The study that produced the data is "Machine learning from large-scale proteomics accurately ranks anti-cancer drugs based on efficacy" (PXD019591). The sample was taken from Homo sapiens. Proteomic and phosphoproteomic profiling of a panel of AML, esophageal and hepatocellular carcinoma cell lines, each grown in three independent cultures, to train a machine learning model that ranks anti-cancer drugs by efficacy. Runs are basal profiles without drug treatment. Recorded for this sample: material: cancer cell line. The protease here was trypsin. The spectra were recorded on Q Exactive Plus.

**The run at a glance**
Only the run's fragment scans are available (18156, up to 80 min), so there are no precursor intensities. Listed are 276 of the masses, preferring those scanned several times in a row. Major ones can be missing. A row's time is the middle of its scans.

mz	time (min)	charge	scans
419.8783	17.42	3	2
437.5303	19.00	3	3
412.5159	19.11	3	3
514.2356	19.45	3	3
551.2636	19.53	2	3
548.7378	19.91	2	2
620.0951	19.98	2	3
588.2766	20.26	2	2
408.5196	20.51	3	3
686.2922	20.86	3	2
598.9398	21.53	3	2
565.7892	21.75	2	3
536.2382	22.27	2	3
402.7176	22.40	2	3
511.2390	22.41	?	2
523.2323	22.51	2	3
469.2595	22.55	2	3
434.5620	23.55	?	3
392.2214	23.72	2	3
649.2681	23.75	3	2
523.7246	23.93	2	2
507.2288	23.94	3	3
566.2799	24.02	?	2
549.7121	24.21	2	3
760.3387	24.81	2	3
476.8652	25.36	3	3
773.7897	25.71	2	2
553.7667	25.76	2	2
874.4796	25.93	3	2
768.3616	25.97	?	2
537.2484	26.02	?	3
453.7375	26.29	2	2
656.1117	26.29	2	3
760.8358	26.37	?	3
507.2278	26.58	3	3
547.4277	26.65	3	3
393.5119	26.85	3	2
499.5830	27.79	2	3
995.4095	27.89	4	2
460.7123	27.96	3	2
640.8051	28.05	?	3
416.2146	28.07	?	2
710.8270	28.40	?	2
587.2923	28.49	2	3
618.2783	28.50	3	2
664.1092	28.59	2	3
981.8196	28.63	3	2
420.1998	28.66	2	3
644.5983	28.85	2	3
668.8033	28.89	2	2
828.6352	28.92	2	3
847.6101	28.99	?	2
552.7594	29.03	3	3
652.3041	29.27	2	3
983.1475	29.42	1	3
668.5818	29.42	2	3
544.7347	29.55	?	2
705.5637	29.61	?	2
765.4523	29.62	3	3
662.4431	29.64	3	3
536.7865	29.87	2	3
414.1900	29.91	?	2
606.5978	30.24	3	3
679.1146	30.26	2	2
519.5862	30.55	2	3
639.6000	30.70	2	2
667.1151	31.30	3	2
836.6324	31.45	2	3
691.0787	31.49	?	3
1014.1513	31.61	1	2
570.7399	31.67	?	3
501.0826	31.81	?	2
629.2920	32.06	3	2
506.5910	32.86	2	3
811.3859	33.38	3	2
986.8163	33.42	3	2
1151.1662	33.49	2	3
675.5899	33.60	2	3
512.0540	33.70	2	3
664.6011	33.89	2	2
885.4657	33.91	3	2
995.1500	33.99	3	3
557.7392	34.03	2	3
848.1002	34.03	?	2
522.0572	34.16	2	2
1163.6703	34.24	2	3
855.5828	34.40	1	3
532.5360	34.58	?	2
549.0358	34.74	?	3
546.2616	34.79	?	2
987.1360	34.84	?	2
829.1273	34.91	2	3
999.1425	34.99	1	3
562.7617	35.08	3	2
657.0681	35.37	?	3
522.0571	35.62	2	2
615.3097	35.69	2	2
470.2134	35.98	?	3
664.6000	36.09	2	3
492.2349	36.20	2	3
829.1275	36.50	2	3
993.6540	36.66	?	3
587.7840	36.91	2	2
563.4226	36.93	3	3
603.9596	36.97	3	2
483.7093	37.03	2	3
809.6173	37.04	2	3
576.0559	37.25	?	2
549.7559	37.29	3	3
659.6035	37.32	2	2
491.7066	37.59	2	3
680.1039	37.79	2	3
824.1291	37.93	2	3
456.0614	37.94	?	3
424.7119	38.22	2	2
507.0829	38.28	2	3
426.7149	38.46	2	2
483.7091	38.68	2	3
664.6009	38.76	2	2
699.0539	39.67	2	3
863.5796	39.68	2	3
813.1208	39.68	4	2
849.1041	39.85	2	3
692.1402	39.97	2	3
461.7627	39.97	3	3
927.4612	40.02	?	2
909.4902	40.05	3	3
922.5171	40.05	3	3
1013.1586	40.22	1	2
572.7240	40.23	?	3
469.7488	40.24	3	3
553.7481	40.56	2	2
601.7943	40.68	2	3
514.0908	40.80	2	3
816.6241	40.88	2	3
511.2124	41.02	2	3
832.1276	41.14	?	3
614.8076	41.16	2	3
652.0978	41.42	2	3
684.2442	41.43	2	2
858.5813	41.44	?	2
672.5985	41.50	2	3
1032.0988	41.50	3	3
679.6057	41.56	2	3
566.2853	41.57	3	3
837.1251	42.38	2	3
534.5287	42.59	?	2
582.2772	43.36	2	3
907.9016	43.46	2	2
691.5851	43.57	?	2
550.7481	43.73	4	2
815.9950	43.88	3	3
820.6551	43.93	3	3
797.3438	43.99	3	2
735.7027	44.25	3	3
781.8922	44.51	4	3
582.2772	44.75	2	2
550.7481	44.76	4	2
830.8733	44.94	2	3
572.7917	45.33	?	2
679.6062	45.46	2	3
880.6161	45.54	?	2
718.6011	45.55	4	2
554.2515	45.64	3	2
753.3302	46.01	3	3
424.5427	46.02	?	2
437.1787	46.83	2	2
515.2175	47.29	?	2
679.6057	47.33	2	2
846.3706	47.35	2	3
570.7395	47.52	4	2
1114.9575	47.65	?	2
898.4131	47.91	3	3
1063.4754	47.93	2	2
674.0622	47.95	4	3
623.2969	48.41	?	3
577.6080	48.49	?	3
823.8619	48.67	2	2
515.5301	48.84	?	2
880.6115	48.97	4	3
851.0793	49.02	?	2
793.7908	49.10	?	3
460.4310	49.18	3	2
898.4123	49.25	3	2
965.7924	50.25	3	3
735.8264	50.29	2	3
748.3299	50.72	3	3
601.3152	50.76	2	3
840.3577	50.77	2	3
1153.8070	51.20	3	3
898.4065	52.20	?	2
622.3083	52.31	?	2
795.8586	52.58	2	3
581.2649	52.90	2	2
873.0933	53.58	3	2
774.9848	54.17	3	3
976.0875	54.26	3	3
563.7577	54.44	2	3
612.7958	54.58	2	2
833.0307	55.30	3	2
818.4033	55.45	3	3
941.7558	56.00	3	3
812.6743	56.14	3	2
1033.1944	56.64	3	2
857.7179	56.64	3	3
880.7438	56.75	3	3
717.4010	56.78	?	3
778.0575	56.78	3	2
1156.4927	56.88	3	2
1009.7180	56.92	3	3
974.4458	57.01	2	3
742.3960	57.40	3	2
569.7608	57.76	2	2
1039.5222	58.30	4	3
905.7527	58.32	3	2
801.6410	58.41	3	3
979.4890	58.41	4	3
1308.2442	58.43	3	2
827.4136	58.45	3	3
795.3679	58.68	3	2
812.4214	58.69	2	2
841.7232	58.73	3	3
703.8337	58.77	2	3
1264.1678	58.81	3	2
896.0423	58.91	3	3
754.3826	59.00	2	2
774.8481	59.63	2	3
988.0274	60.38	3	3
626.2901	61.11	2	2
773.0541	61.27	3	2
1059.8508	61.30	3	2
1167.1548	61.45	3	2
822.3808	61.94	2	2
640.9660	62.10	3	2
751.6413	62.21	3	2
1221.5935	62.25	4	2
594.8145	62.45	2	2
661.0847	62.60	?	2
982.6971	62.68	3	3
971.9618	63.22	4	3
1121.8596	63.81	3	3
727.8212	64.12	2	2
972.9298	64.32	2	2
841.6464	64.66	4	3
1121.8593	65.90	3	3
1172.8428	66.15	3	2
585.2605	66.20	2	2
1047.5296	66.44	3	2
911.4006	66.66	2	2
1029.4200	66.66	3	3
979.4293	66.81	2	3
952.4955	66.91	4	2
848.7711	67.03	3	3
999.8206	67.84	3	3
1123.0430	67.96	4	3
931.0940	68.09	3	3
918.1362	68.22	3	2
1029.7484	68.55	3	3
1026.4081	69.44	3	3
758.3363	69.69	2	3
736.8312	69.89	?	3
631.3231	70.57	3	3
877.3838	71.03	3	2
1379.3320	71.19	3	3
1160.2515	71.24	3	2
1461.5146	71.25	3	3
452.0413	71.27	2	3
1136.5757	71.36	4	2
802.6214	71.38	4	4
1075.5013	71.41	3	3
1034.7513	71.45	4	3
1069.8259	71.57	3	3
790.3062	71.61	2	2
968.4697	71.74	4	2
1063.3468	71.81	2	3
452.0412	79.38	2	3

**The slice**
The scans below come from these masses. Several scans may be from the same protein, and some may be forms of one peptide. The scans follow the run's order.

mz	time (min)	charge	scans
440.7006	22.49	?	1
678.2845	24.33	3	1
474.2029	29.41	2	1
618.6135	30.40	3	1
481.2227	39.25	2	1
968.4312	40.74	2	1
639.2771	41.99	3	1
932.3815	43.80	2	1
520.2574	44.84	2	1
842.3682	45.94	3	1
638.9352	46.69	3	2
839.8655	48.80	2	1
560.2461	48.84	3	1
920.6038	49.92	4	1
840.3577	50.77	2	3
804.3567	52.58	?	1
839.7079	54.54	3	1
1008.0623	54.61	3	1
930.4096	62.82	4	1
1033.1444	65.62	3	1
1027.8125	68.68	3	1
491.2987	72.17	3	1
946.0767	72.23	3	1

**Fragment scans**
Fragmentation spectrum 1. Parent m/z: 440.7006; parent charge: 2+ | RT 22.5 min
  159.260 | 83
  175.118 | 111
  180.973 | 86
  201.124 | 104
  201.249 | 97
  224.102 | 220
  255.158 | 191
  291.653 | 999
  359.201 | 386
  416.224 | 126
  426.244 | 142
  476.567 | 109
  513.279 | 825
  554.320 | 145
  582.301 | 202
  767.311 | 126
What each peak is: 175.118: y1, 201.124: b2, 291.653: y6-H3PO4++, 359.201: y3, 416.224: y4, 513.279: y5, 582.301: y6-H3PO4, 767.311: y7
Leading candidate: LSS[Phospho]PGPSR
Confidence in the match: very strong, 99%

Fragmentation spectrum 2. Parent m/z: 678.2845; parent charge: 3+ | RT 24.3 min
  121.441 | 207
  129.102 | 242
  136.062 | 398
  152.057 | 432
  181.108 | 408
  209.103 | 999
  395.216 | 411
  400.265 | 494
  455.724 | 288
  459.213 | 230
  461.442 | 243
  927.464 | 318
What each peak is: 129.102: y1-H2O, 181.108: a2, 209.103: b2, 395.216: y6++, 400.265: y3
Leading candidate: HAYEGSSSGNSS[Phospho]PEYPRK
Confidence in the match: very weak, 25%
Runners-up: HAYEGSS[Phospho]SGNSSPEYPRK [very weak, 5%]; HAYEGSSSGNS[Phospho]SPEYPRK [very weak, 5%]; HAYEGSSS[Phospho]GNSSPEYPRK [very weak, 5%]; something else [weak, 60%]

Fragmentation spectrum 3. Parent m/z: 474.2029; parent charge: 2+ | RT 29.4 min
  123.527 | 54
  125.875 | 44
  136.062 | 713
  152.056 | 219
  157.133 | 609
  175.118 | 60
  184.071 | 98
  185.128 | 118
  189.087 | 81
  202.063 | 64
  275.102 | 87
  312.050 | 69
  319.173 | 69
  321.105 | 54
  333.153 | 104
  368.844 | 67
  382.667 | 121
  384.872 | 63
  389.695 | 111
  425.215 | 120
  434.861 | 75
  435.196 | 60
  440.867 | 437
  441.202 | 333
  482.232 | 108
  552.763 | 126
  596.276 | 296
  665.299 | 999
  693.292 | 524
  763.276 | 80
What each peak is: 157.133: a2, 175.118: y1, 185.128: b2, 319.173: y3, 333.153: y7-H3PO4++, 389.695: y8-H3PO4++, 425.215: precursor-H3PO4++, 482.232: y4, 596.276: y6, 665.299: y7-H3PO4, 763.276: y7
Leading candidate: AIS[Phospho]GGYGSR
Confidence in the match: very strong, 99%

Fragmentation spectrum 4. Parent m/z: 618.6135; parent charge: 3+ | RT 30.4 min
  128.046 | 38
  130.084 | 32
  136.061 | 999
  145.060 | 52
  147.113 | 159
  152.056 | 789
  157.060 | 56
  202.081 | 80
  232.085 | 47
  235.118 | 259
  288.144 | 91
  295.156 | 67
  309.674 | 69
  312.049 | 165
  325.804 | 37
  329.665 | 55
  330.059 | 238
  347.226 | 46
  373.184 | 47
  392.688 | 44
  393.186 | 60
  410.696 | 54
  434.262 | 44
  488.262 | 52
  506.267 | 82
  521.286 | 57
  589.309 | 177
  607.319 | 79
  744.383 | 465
What each peak is: 130.084: y1-NH3, 145.060: SG internal, 147.113: y1, 235.118: b2, 288.144: b3-H2O, 295.156: b6-H2O++, 309.674: y6++, 347.226: y3, 393.186: b4, 410.696: b9-H2O++, 434.262: y4, 488.262: b5-H2O, 506.267: b5, 521.286: y5, 589.309: b6-H2O, 607.319: b6, 744.383: y8-H3PO4
Leading candidate: HPASLTSSGSSGS[Phospho]PSSSIK
Confidence in the match: strong, 85%
Runners-up: something else [very weak, 15%]

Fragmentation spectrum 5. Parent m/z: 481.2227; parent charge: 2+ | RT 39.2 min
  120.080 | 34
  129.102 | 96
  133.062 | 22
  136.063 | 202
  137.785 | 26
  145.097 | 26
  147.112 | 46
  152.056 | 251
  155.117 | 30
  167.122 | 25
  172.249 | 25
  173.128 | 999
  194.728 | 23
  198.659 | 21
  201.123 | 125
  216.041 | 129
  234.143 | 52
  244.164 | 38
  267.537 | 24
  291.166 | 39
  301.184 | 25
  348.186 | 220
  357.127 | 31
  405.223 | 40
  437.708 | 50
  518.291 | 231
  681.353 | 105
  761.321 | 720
What each peak is: 129.102: y1-H2O, 147.112: y1, 173.128: a2, 201.123: b2, 216.041: imm Y(ph), 234.143: y2, 291.166: y3, 348.186: y4, 437.708: y8++, 518.291: y6, 761.321: y7
Leading candidate: SLY[Phospho]GLGGSK
Confidence in the match: very strong, 99%

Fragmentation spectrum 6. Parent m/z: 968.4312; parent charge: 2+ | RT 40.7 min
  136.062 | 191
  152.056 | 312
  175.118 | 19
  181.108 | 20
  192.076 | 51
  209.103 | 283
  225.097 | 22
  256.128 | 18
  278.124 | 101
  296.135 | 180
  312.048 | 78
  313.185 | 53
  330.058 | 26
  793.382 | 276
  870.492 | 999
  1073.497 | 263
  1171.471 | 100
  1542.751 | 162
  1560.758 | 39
What each peak is: 175.118: y1, 181.108: a2, 209.103: b2, 225.097: HS internal, 256.128: SPA internal, 278.124: b3-H2O, 296.135: b3, 793.382: y7, 1073.497: y10-H3PO4, 1171.471: y10, 1542.751: y15-H3PO4
Leading candidate: AHSPASTLPNS[Phospho]PGSTFER
Confidence in the match: strong, 90%

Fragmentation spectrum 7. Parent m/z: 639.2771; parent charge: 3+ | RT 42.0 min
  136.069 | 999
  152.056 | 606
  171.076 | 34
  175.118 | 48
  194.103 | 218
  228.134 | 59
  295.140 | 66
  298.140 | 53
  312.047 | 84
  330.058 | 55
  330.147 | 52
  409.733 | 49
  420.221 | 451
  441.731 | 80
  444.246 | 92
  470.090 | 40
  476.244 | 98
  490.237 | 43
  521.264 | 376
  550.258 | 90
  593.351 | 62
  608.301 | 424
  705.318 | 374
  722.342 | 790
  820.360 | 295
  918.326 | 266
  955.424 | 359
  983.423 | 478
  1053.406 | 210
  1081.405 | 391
What each peak is: 171.076: a2, 175.118: y1, 228.134: IN internal, 295.140: b6-H2O++, 420.221: y4, 521.264: y5, 550.258: b5, 608.301: y6, 705.318: y7-NH3, 722.342: y7, 820.360: b9-H3PO4, 918.326: b9, 983.423: b10-H3PO4, 1053.406: a10, 1081.405: b10
Leading candidate: [Gln->pyro-Glu]-QSLTHGS[Phospho]SGYINSTGSTR
Confidence in the match: weak, 40%
Runners-up: [Gln->pyro-Glu]-QS[Phospho]LTHGSSGYINSTGSTR [very weak, 20%]; [Gln->pyro-Glu]-QSLT[Phospho]HGSSGYINSTGSTR [very weak, 15%]; [Gln->pyro-Glu]-QSLTHGSS[Phospho]GYINSTGSTR [very weak, 15%]

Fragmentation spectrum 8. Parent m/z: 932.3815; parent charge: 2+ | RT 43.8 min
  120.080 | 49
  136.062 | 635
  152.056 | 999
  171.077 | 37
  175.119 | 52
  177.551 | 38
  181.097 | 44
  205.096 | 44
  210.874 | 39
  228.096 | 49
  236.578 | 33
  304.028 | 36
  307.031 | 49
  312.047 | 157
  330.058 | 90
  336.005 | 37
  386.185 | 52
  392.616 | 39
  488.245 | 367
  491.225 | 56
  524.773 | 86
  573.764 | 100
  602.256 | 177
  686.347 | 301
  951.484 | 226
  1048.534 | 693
What each peak is: 120.080: imm F, 175.119: y1, 205.096: b2, 488.245: y4, 524.773: y10-H3PO4++, 573.764: y10++, 686.347: y6, 951.484: y9-H3PO4, 1048.534: y10-H3PO4
Leading candidate: FGSTGST[Phospho]PPVS[Phospho]PTPSER
Confidence in the match: very weak, 25%
Runners-up: FGS[Phospho]TGSTPPVS[Phospho]PTPSER [very weak, 25%]; FGSTGS[Phospho]TPPVS[Phospho]PTPSER [very weak, 20%]; FGST[Phospho]GSTPPVS[Phospho]PTPSER [very weak, 15%]

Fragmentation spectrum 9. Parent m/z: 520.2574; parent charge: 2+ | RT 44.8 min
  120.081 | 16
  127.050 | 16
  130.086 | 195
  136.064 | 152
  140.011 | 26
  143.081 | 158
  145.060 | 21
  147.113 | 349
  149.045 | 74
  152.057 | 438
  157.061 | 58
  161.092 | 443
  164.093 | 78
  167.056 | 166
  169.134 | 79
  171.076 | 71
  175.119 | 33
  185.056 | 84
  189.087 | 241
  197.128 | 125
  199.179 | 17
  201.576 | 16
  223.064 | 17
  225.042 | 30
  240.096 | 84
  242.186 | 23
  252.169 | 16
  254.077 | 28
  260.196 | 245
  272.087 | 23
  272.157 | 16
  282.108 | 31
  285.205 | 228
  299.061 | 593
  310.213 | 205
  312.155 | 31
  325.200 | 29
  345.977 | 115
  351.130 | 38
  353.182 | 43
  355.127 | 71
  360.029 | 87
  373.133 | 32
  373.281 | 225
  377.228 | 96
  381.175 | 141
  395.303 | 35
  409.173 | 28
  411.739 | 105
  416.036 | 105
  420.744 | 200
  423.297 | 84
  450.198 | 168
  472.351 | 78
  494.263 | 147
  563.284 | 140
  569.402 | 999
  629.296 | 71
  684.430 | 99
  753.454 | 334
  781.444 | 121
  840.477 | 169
What each peak is: 130.086: y1-NH3, 147.113: y1, 161.092: a2, 169.134: PV-CO internal, 171.076: b2-H2O, 189.087: b2, 197.128: PV internal, 242.186: y2-H2O, 260.196: y2, 285.205: y5++, 310.213: PVL internal, 312.155: DPV internal, 373.133: b4-H3PO4, 373.281: y3, 377.228: y7-H3PO4++, 420.744: y8-H3PO4++, 423.297: PVLL internal, 472.351: y4, 569.402: y5, 684.430: y6, 753.454: y7-H3PO4, 840.477: y8-H3PO4
Leading candidate: TSS[Phospho]DPVLLK
Confidence in the match: very strong, 99%

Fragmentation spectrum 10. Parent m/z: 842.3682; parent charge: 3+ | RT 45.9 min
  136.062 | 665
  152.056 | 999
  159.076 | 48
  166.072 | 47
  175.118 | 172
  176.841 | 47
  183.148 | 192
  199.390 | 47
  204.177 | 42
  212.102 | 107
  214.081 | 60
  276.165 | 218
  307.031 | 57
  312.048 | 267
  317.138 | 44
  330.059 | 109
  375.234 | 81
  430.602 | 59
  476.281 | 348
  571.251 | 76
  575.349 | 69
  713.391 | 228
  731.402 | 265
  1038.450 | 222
What each peak is: 159.076: b2, 175.118: y1, 212.102: b3-H2O, 276.165: y2, 375.234: y3, 476.281: y4, 575.349: y5, 731.402: y7-H3PO4
Leading candidate: ASASGS[Phospho]GAQVGGPISSGSSASS[Phospho]VTVTR
Confidence in the match: very weak, 10%
Runners-up: ASASGS[Phospho]GAQVGGPISSGSSAS[Phospho]SVTVTR [very weak, 10%]; ASASGSGAQVGGPIS[Phospho]SGSSASS[Phospho]VTVTR [very weak, 5%]; ASASGSGAQVGGPIS[Phospho]SGSSAS[Phospho]SVTVTR [very weak, 5%]; something else [moderate, 70%]

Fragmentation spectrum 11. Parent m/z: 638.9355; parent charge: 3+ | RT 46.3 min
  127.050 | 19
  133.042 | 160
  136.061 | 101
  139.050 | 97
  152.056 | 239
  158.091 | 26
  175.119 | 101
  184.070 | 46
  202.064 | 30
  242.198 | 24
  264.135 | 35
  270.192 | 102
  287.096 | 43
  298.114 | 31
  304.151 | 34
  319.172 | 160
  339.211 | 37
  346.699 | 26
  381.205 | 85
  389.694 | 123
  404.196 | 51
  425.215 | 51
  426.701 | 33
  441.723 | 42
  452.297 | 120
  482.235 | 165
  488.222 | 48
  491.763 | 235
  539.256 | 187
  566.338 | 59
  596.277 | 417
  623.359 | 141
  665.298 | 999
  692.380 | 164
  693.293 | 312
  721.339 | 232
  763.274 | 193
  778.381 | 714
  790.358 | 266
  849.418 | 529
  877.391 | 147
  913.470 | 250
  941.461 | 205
Against scan 3, the neutral mass is about 967.39 Da heavier. The peaks in common include that scan's y1, y3, y4, y6 and y7.
What each peak is: 133.042: imm C(cam), 158.091: y1-NH3, 175.119: y1, 242.198: a2, 270.192: b2, 304.151: b5++, 319.172: y3, 339.211: b3-H3PO4, 389.694: y8-H3PO4++, 425.215: y9-H3PO4++, 452.297: b4-H3PO4, 482.235: y4, 539.256: y5, 566.338: b6-H3PO4, 596.277: y6, 623.359: b7-H3PO4, 665.298: y7-H3PO4, 721.339: b7, 763.274: y7, 778.381: y8-H3PO4, 790.358: b8-H2O, 849.418: y9-H3PO4, 941.461: b10-H3PO4
Leading candidate: RIS[Phospho]IGGGSC[Carbamidomethyl]AIS[Phospho]GGYGSR
Confidence in the match: very strong, 99%

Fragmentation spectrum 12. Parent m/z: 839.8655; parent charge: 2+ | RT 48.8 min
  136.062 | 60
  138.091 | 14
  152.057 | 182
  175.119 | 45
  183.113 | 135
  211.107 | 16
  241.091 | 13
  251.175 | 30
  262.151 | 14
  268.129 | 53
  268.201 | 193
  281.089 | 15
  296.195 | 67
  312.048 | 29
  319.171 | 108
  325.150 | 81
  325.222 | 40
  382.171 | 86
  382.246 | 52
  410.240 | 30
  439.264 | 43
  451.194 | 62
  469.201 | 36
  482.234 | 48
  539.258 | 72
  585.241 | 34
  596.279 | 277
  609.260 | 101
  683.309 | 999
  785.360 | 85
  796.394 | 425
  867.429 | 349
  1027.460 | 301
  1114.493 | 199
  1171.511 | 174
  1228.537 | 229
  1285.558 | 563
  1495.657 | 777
Against scan 11, this peptide measures about 236.07 Da lighter. Recurring here: scan 11's y1, y3, y4, y5 and y6.
What each peak is: 175.119: y1, 183.113: b2-H3PO4, 262.151: y2, 281.089: b2, 296.195: b3-H3PO4, 319.171: y3, 410.240: b5-H3PO4, 451.194: b4, 482.234: y4, 539.258: y5, 596.279: y6, 683.309: y7, 785.360: b9-H3PO4, 796.394: y8, 867.429: y9, 1027.460: y10, 1114.493: y11, 1171.511: y12, 1228.537: y13, 1285.558: y14
Leading candidate: IS[Phospho]IGGGSC[Carbamidomethyl]AISGGYGSR
Confidence in the match: very strong, 99%

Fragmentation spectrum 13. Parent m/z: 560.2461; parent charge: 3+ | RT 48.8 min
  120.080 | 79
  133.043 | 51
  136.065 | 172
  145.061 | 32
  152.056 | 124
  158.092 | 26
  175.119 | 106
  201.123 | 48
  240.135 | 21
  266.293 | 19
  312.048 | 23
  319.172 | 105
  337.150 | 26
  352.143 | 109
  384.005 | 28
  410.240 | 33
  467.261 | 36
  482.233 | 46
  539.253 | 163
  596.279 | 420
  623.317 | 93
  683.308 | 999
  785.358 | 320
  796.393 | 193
Same neutral mass as scan 12, in a different charge state and at about the same time. A modification may sit on another residue here, which would move the fragments between the two sites. Shared peaks include scan 12's y1, y3, y4, y5, y6, y7 and y8.
What each peak is: 133.043: imm C(cam), 145.061: SG internal, 158.092: y1-NH3, 175.119: y1, 201.123: b2, 319.172: y3, 410.240: b5-H2O, 467.261: b6-H2O, 482.233: y4, 539.253: y5, 596.279: y6, 683.308: y7, 785.358: b9-H3PO4, 796.393: y8
Leading candidate: ISIGGGS[Phospho]C[Carbamidomethyl]AISGGYGSR
Confidence in the match: moderate, 75%
Runners-up: IS[Phospho]IGGGSC[Carbamidomethyl]AISGGYGSR [very weak, 20%]

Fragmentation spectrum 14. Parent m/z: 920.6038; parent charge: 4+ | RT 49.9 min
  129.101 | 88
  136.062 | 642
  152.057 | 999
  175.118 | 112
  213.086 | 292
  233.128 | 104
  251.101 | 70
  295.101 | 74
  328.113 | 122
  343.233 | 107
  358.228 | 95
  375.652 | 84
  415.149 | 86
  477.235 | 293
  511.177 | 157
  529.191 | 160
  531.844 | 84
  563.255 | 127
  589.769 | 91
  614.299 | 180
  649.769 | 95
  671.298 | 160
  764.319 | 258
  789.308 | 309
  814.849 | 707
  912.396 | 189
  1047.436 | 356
What each peak is: 175.118: y1, 213.086: b2, 328.113: b3, 415.149: b4, 477.235: y4, 511.177: b5-H2O, 529.191: b5, 563.255: y10++, 614.299: y5, 671.298: y12++, 764.319: y14++, 789.308: b7, 814.849: y15++
Leading candidate: DPDSNPYS[Phospho]LLDNTES[Phospho]DQTADTDASESHHSTNR
Confidence in the match: very weak, 25%
Runners-up: DPDSNPYSLLDNT[Phospho]ES[Phospho]DQTADTDASESHHSTNR [very weak, 15%]; DPDSNPY[Phospho]SLLDNTES[Phospho]DQTADTDASESHHSTNR [very weak, 15%]; DPDSNPYS[Phospho]LLDNT[Phospho]ESDQTADTDASESHHSTNR [very weak, 10%]; something else [very weak, 35%]

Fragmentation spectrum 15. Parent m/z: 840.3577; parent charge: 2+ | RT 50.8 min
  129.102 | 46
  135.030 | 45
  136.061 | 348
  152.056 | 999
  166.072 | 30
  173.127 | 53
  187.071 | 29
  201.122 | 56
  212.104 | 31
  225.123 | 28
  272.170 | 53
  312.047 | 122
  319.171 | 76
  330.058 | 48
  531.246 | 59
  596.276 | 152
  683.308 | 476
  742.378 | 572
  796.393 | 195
What each peak is: 173.127: a2, 201.122: b2, 319.171: y3, 596.276: y6, 683.308: y7, 796.393: y8
Leading candidate: ISIGGGS[Phospho]C[Carbamidomethyl]AISGGYGSR at M+1
Confidence in the match: strong, 85%
Runners-up: something else [very weak, 15%]

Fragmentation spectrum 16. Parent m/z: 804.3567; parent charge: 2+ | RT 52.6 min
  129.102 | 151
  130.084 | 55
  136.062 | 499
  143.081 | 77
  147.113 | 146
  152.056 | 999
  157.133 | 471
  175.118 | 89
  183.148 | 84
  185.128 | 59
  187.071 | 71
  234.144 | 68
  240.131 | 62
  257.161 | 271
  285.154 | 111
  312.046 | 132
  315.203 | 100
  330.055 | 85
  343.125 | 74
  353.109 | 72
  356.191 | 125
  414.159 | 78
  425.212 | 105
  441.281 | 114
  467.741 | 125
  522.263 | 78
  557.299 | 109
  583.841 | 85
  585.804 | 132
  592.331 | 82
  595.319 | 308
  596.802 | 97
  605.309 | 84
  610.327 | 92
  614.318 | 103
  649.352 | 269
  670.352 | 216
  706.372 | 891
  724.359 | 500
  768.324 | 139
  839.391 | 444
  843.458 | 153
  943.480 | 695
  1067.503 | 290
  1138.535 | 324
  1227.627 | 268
What each peak is: 129.102: y1-H2O, 130.084: y1-NH3, 147.113: y1, 157.133: a2, 185.128: b2, 285.154: IGGG internal, 356.191: b5, 592.331: y6, 649.352: y7, 706.372: y8
Leading candidate: AIGGGLS[Phospho]S[Phospho]VGGGSSTIK
Confidence in the match: strong, 90%

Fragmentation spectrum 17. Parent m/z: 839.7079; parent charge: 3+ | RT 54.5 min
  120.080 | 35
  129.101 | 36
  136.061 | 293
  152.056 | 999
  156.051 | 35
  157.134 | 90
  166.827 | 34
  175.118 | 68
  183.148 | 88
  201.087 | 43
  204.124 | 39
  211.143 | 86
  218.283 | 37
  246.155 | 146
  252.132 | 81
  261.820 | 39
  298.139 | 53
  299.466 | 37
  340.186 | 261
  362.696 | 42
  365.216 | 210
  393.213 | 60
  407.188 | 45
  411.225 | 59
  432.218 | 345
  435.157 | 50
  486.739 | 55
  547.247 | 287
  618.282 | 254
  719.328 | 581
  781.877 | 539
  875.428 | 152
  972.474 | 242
What each peak is: 175.118: y1, 246.155: y2, 298.139: b3, 340.186: PLE internal, 393.213: b4-H2O, 411.225: b4, 432.218: y4, 547.247: y5, 618.282: y6
Leading candidate: EPALPLEPDSGGNTSPGVT[Phospho]AN[Deamidated]GEAR
Confidence in the match: moderate, 70%
Runners-up: something else [very weak, 30%]

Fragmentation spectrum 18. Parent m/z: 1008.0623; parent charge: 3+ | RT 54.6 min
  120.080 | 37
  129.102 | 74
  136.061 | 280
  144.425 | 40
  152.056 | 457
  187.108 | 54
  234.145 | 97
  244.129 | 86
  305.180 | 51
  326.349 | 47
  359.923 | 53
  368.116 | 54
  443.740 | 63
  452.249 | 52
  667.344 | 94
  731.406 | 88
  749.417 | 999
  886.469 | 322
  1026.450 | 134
What each peak is: 120.080: imm F, 129.102: y1-H2O, 187.108: VS internal, 234.145: y2, 244.129: b3, 305.180: y3, 443.740: y8++, 452.249: y4, 667.344: y12++, 731.406: y7-H2O, 749.417: y7, 886.469: y8, 1026.450: y18++
Leading candidate: SGVSS[Phospho]DNEDDDDEEDGNYLHPSLFASK
Confidence in the match: weak, 45%
Runners-up: SGVS[Phospho]SDNEDDDDEEDGNYLHPSLFASK [very weak, 35%]; something else [very weak, 20%]

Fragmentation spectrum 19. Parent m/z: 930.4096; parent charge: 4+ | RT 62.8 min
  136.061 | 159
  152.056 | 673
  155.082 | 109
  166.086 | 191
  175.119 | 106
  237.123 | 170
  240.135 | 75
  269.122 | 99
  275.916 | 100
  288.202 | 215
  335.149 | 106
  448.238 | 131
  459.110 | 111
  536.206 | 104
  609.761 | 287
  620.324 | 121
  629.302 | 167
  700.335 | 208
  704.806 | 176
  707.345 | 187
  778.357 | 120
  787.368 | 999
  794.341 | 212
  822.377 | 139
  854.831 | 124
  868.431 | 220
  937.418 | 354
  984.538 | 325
What each peak is: no assignments
Leading candidate: none found

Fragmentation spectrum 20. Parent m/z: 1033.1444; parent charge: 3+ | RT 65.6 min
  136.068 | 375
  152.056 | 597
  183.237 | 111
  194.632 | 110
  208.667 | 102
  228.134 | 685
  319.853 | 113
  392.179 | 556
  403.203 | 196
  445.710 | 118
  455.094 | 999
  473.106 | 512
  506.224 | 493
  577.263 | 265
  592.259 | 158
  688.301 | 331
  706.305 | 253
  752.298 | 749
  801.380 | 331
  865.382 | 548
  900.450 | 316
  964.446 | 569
What each peak is: 228.134: b2, 392.179: LYD internal, 403.203: y3, 506.224: b4, 577.263: b5, 688.301: y6-CH4SO, 706.305: b6, 752.298: y6, 801.380: b7-H2O, 865.382: y7, 900.450: y8-CH4SO, 964.446: y8
Leading candidate: [Carbamyl]-ALYDAELSQMQTHISDTSVVLSM[Oxidation]DNNR
Confidence in the match: weak, 40%
Runners-up: something else [weak, 60%]

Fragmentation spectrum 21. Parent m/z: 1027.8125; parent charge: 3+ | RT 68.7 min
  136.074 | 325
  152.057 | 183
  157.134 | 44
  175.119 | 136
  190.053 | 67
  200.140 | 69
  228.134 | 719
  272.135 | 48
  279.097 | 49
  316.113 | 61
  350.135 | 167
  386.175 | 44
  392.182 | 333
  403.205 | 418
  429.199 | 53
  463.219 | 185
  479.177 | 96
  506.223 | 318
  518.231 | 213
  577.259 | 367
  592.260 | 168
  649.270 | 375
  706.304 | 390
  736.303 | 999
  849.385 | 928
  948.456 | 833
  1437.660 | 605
What each peak is: 136.074: imm Y, 175.119: y1, 200.140: a2, 228.134: b2, 272.135: y2-NH3, 279.097: YD internal, 316.113: DAE internal, 350.135: YDA internal, 386.175: y3-NH3, 392.182: LYD internal, 403.205: y3, 429.199: DAEL internal, 463.219: LYDA internal, 479.177: YDAE internal, 506.223: b4, 518.231: y4, 577.259: b5, 649.270: y5, 706.304: b6, 736.303: y6, 849.385: y7, 948.456: y8, 1437.660: y13
Leading candidate: [Carbamyl]-ALYDAELSQMQTHISDTSVVLSMDNNR
Confidence in the match: weak, 40%
Runners-up: something else [weak, 60%]

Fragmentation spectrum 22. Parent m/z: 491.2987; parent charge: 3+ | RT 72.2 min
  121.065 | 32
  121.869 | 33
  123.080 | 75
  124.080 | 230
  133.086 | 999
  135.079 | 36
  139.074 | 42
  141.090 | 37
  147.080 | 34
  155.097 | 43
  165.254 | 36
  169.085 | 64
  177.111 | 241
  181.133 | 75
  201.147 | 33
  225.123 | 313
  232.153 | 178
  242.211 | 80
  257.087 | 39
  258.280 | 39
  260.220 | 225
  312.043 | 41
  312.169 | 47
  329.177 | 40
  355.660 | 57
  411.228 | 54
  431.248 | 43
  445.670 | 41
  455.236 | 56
What each peak is: no assignments
Leading candidate: no confident match

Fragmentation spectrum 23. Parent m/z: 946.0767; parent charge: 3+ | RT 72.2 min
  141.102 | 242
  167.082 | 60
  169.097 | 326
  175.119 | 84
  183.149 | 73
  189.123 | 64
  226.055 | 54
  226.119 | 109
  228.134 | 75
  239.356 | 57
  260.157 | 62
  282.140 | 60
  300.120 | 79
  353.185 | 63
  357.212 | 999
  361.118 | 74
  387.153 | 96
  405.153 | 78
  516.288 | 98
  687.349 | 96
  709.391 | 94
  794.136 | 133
What each peak is: no assignments
Leading candidate: no peptide assigned

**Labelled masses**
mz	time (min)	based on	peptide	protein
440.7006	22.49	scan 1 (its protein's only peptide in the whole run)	LSS[Phospho]PGPSR	TXNRD3 (rests on one peptide)
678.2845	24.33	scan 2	HAYEGSSSGNSS[Phospho]PEYPRK (only a guess)	COL17A1, if the peptide is right
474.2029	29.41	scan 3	AIS[Phospho]GGYGSR	KRT6A (or a close relative), a contaminant
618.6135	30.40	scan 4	HPASLTSSGSSGS[Phospho]PSSSIK	TANC1
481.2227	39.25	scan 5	SLY[Phospho]GLGGSK	KRT6A (or a close relative), a contaminant
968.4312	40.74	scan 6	AHSPASTLPNS[Phospho]PGSTFER	COL17A1
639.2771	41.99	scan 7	[Gln->pyro-Glu]-QSLTHGS[Phospho]SGYINSTGSTR (site uncertain)	COL17A1
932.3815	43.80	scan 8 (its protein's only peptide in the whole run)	FGSTGST[Phospho]PPVS[Phospho]PTPSER (site uncertain)	MRTFA (rests on one peptide)
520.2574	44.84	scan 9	TSS[Phospho]DPVLLK	SH2D3A
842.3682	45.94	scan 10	ASASGS[Phospho]GAQVGGPISSGSSASS[Phospho]VTVTR (only a guess)	LMNA, if the peptide is right
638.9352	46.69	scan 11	RIS[Phospho]IGGGSC[Carbamidomethyl]AIS[Phospho]GGYGSR	KRT6A (or a close relative), a contaminant
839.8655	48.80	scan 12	IS[Phospho]IGGGSC[Carbamidomethyl]AISGGYGSR	KRT6A (or a close relative), a contaminant
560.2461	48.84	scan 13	ISIGGGS[Phospho]C[Carbamidomethyl]AISGGYGSR (site uncertain)	KRT6A (or a close relative), a contaminant
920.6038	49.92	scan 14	DPDSNPYS[Phospho]LLDNTES[Phospho]DQTADTDASESHHSTNR (only a guess)	FXR1, if the peptide is right
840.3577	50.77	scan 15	ISIGGGS[Phospho]C[Carbamidomethyl]AISGGYGSR at M+1	KRT6A (or a close relative), a contaminant
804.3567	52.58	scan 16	AIGGGLS[Phospho]S[Phospho]VGGGSSTIK	KRT6A (or a close relative), a contaminant
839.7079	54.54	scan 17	EPALPLEPDSGGNTSPGVT[Phospho]AN[Deamidated]GEAR (uncertain)	ARHGEF2, if the peptide is right
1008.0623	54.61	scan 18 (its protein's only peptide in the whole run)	SGVSS[Phospho]DNEDDDDEEDGNYLHPSLFASK (site uncertain)	SFSWAP (rests on one peptide)
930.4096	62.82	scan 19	unknown	-
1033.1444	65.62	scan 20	[Carbamyl]-ALYDAELSQMQTHISDTSVVLSM[Oxidation]DNNR (only a guess)	KRT6A (or a close relative), a contaminant, if the peptide is right
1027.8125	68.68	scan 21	[Carbamyl]-ALYDAELSQMQTHISDTSVVLSMDNNR (only a guess)	KRT6A (or a close relative), a contaminant, if the peptide is right
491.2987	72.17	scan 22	unknown	-
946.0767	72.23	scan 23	unknown	-

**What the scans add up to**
- Scans 3, 5, 11, 12, 13, 15 and 16: 5 peptides of Keratin, type II cytoskeletal 6A (KRT6A, P02538), a common contaminant. These scans cover residues 60-86 and 534-550 of its 564 residues. Each could also come from a close relative. Scans 20 and 21 may belong here too.
- Scans 6 and 7: 2 peptides of Collagen alpha-1(XVII) chain (COL17A1, Q9UMD9). These scans cover residues 55-72 and 83-100 of its 1497 residues. Scan 2 may belong here too.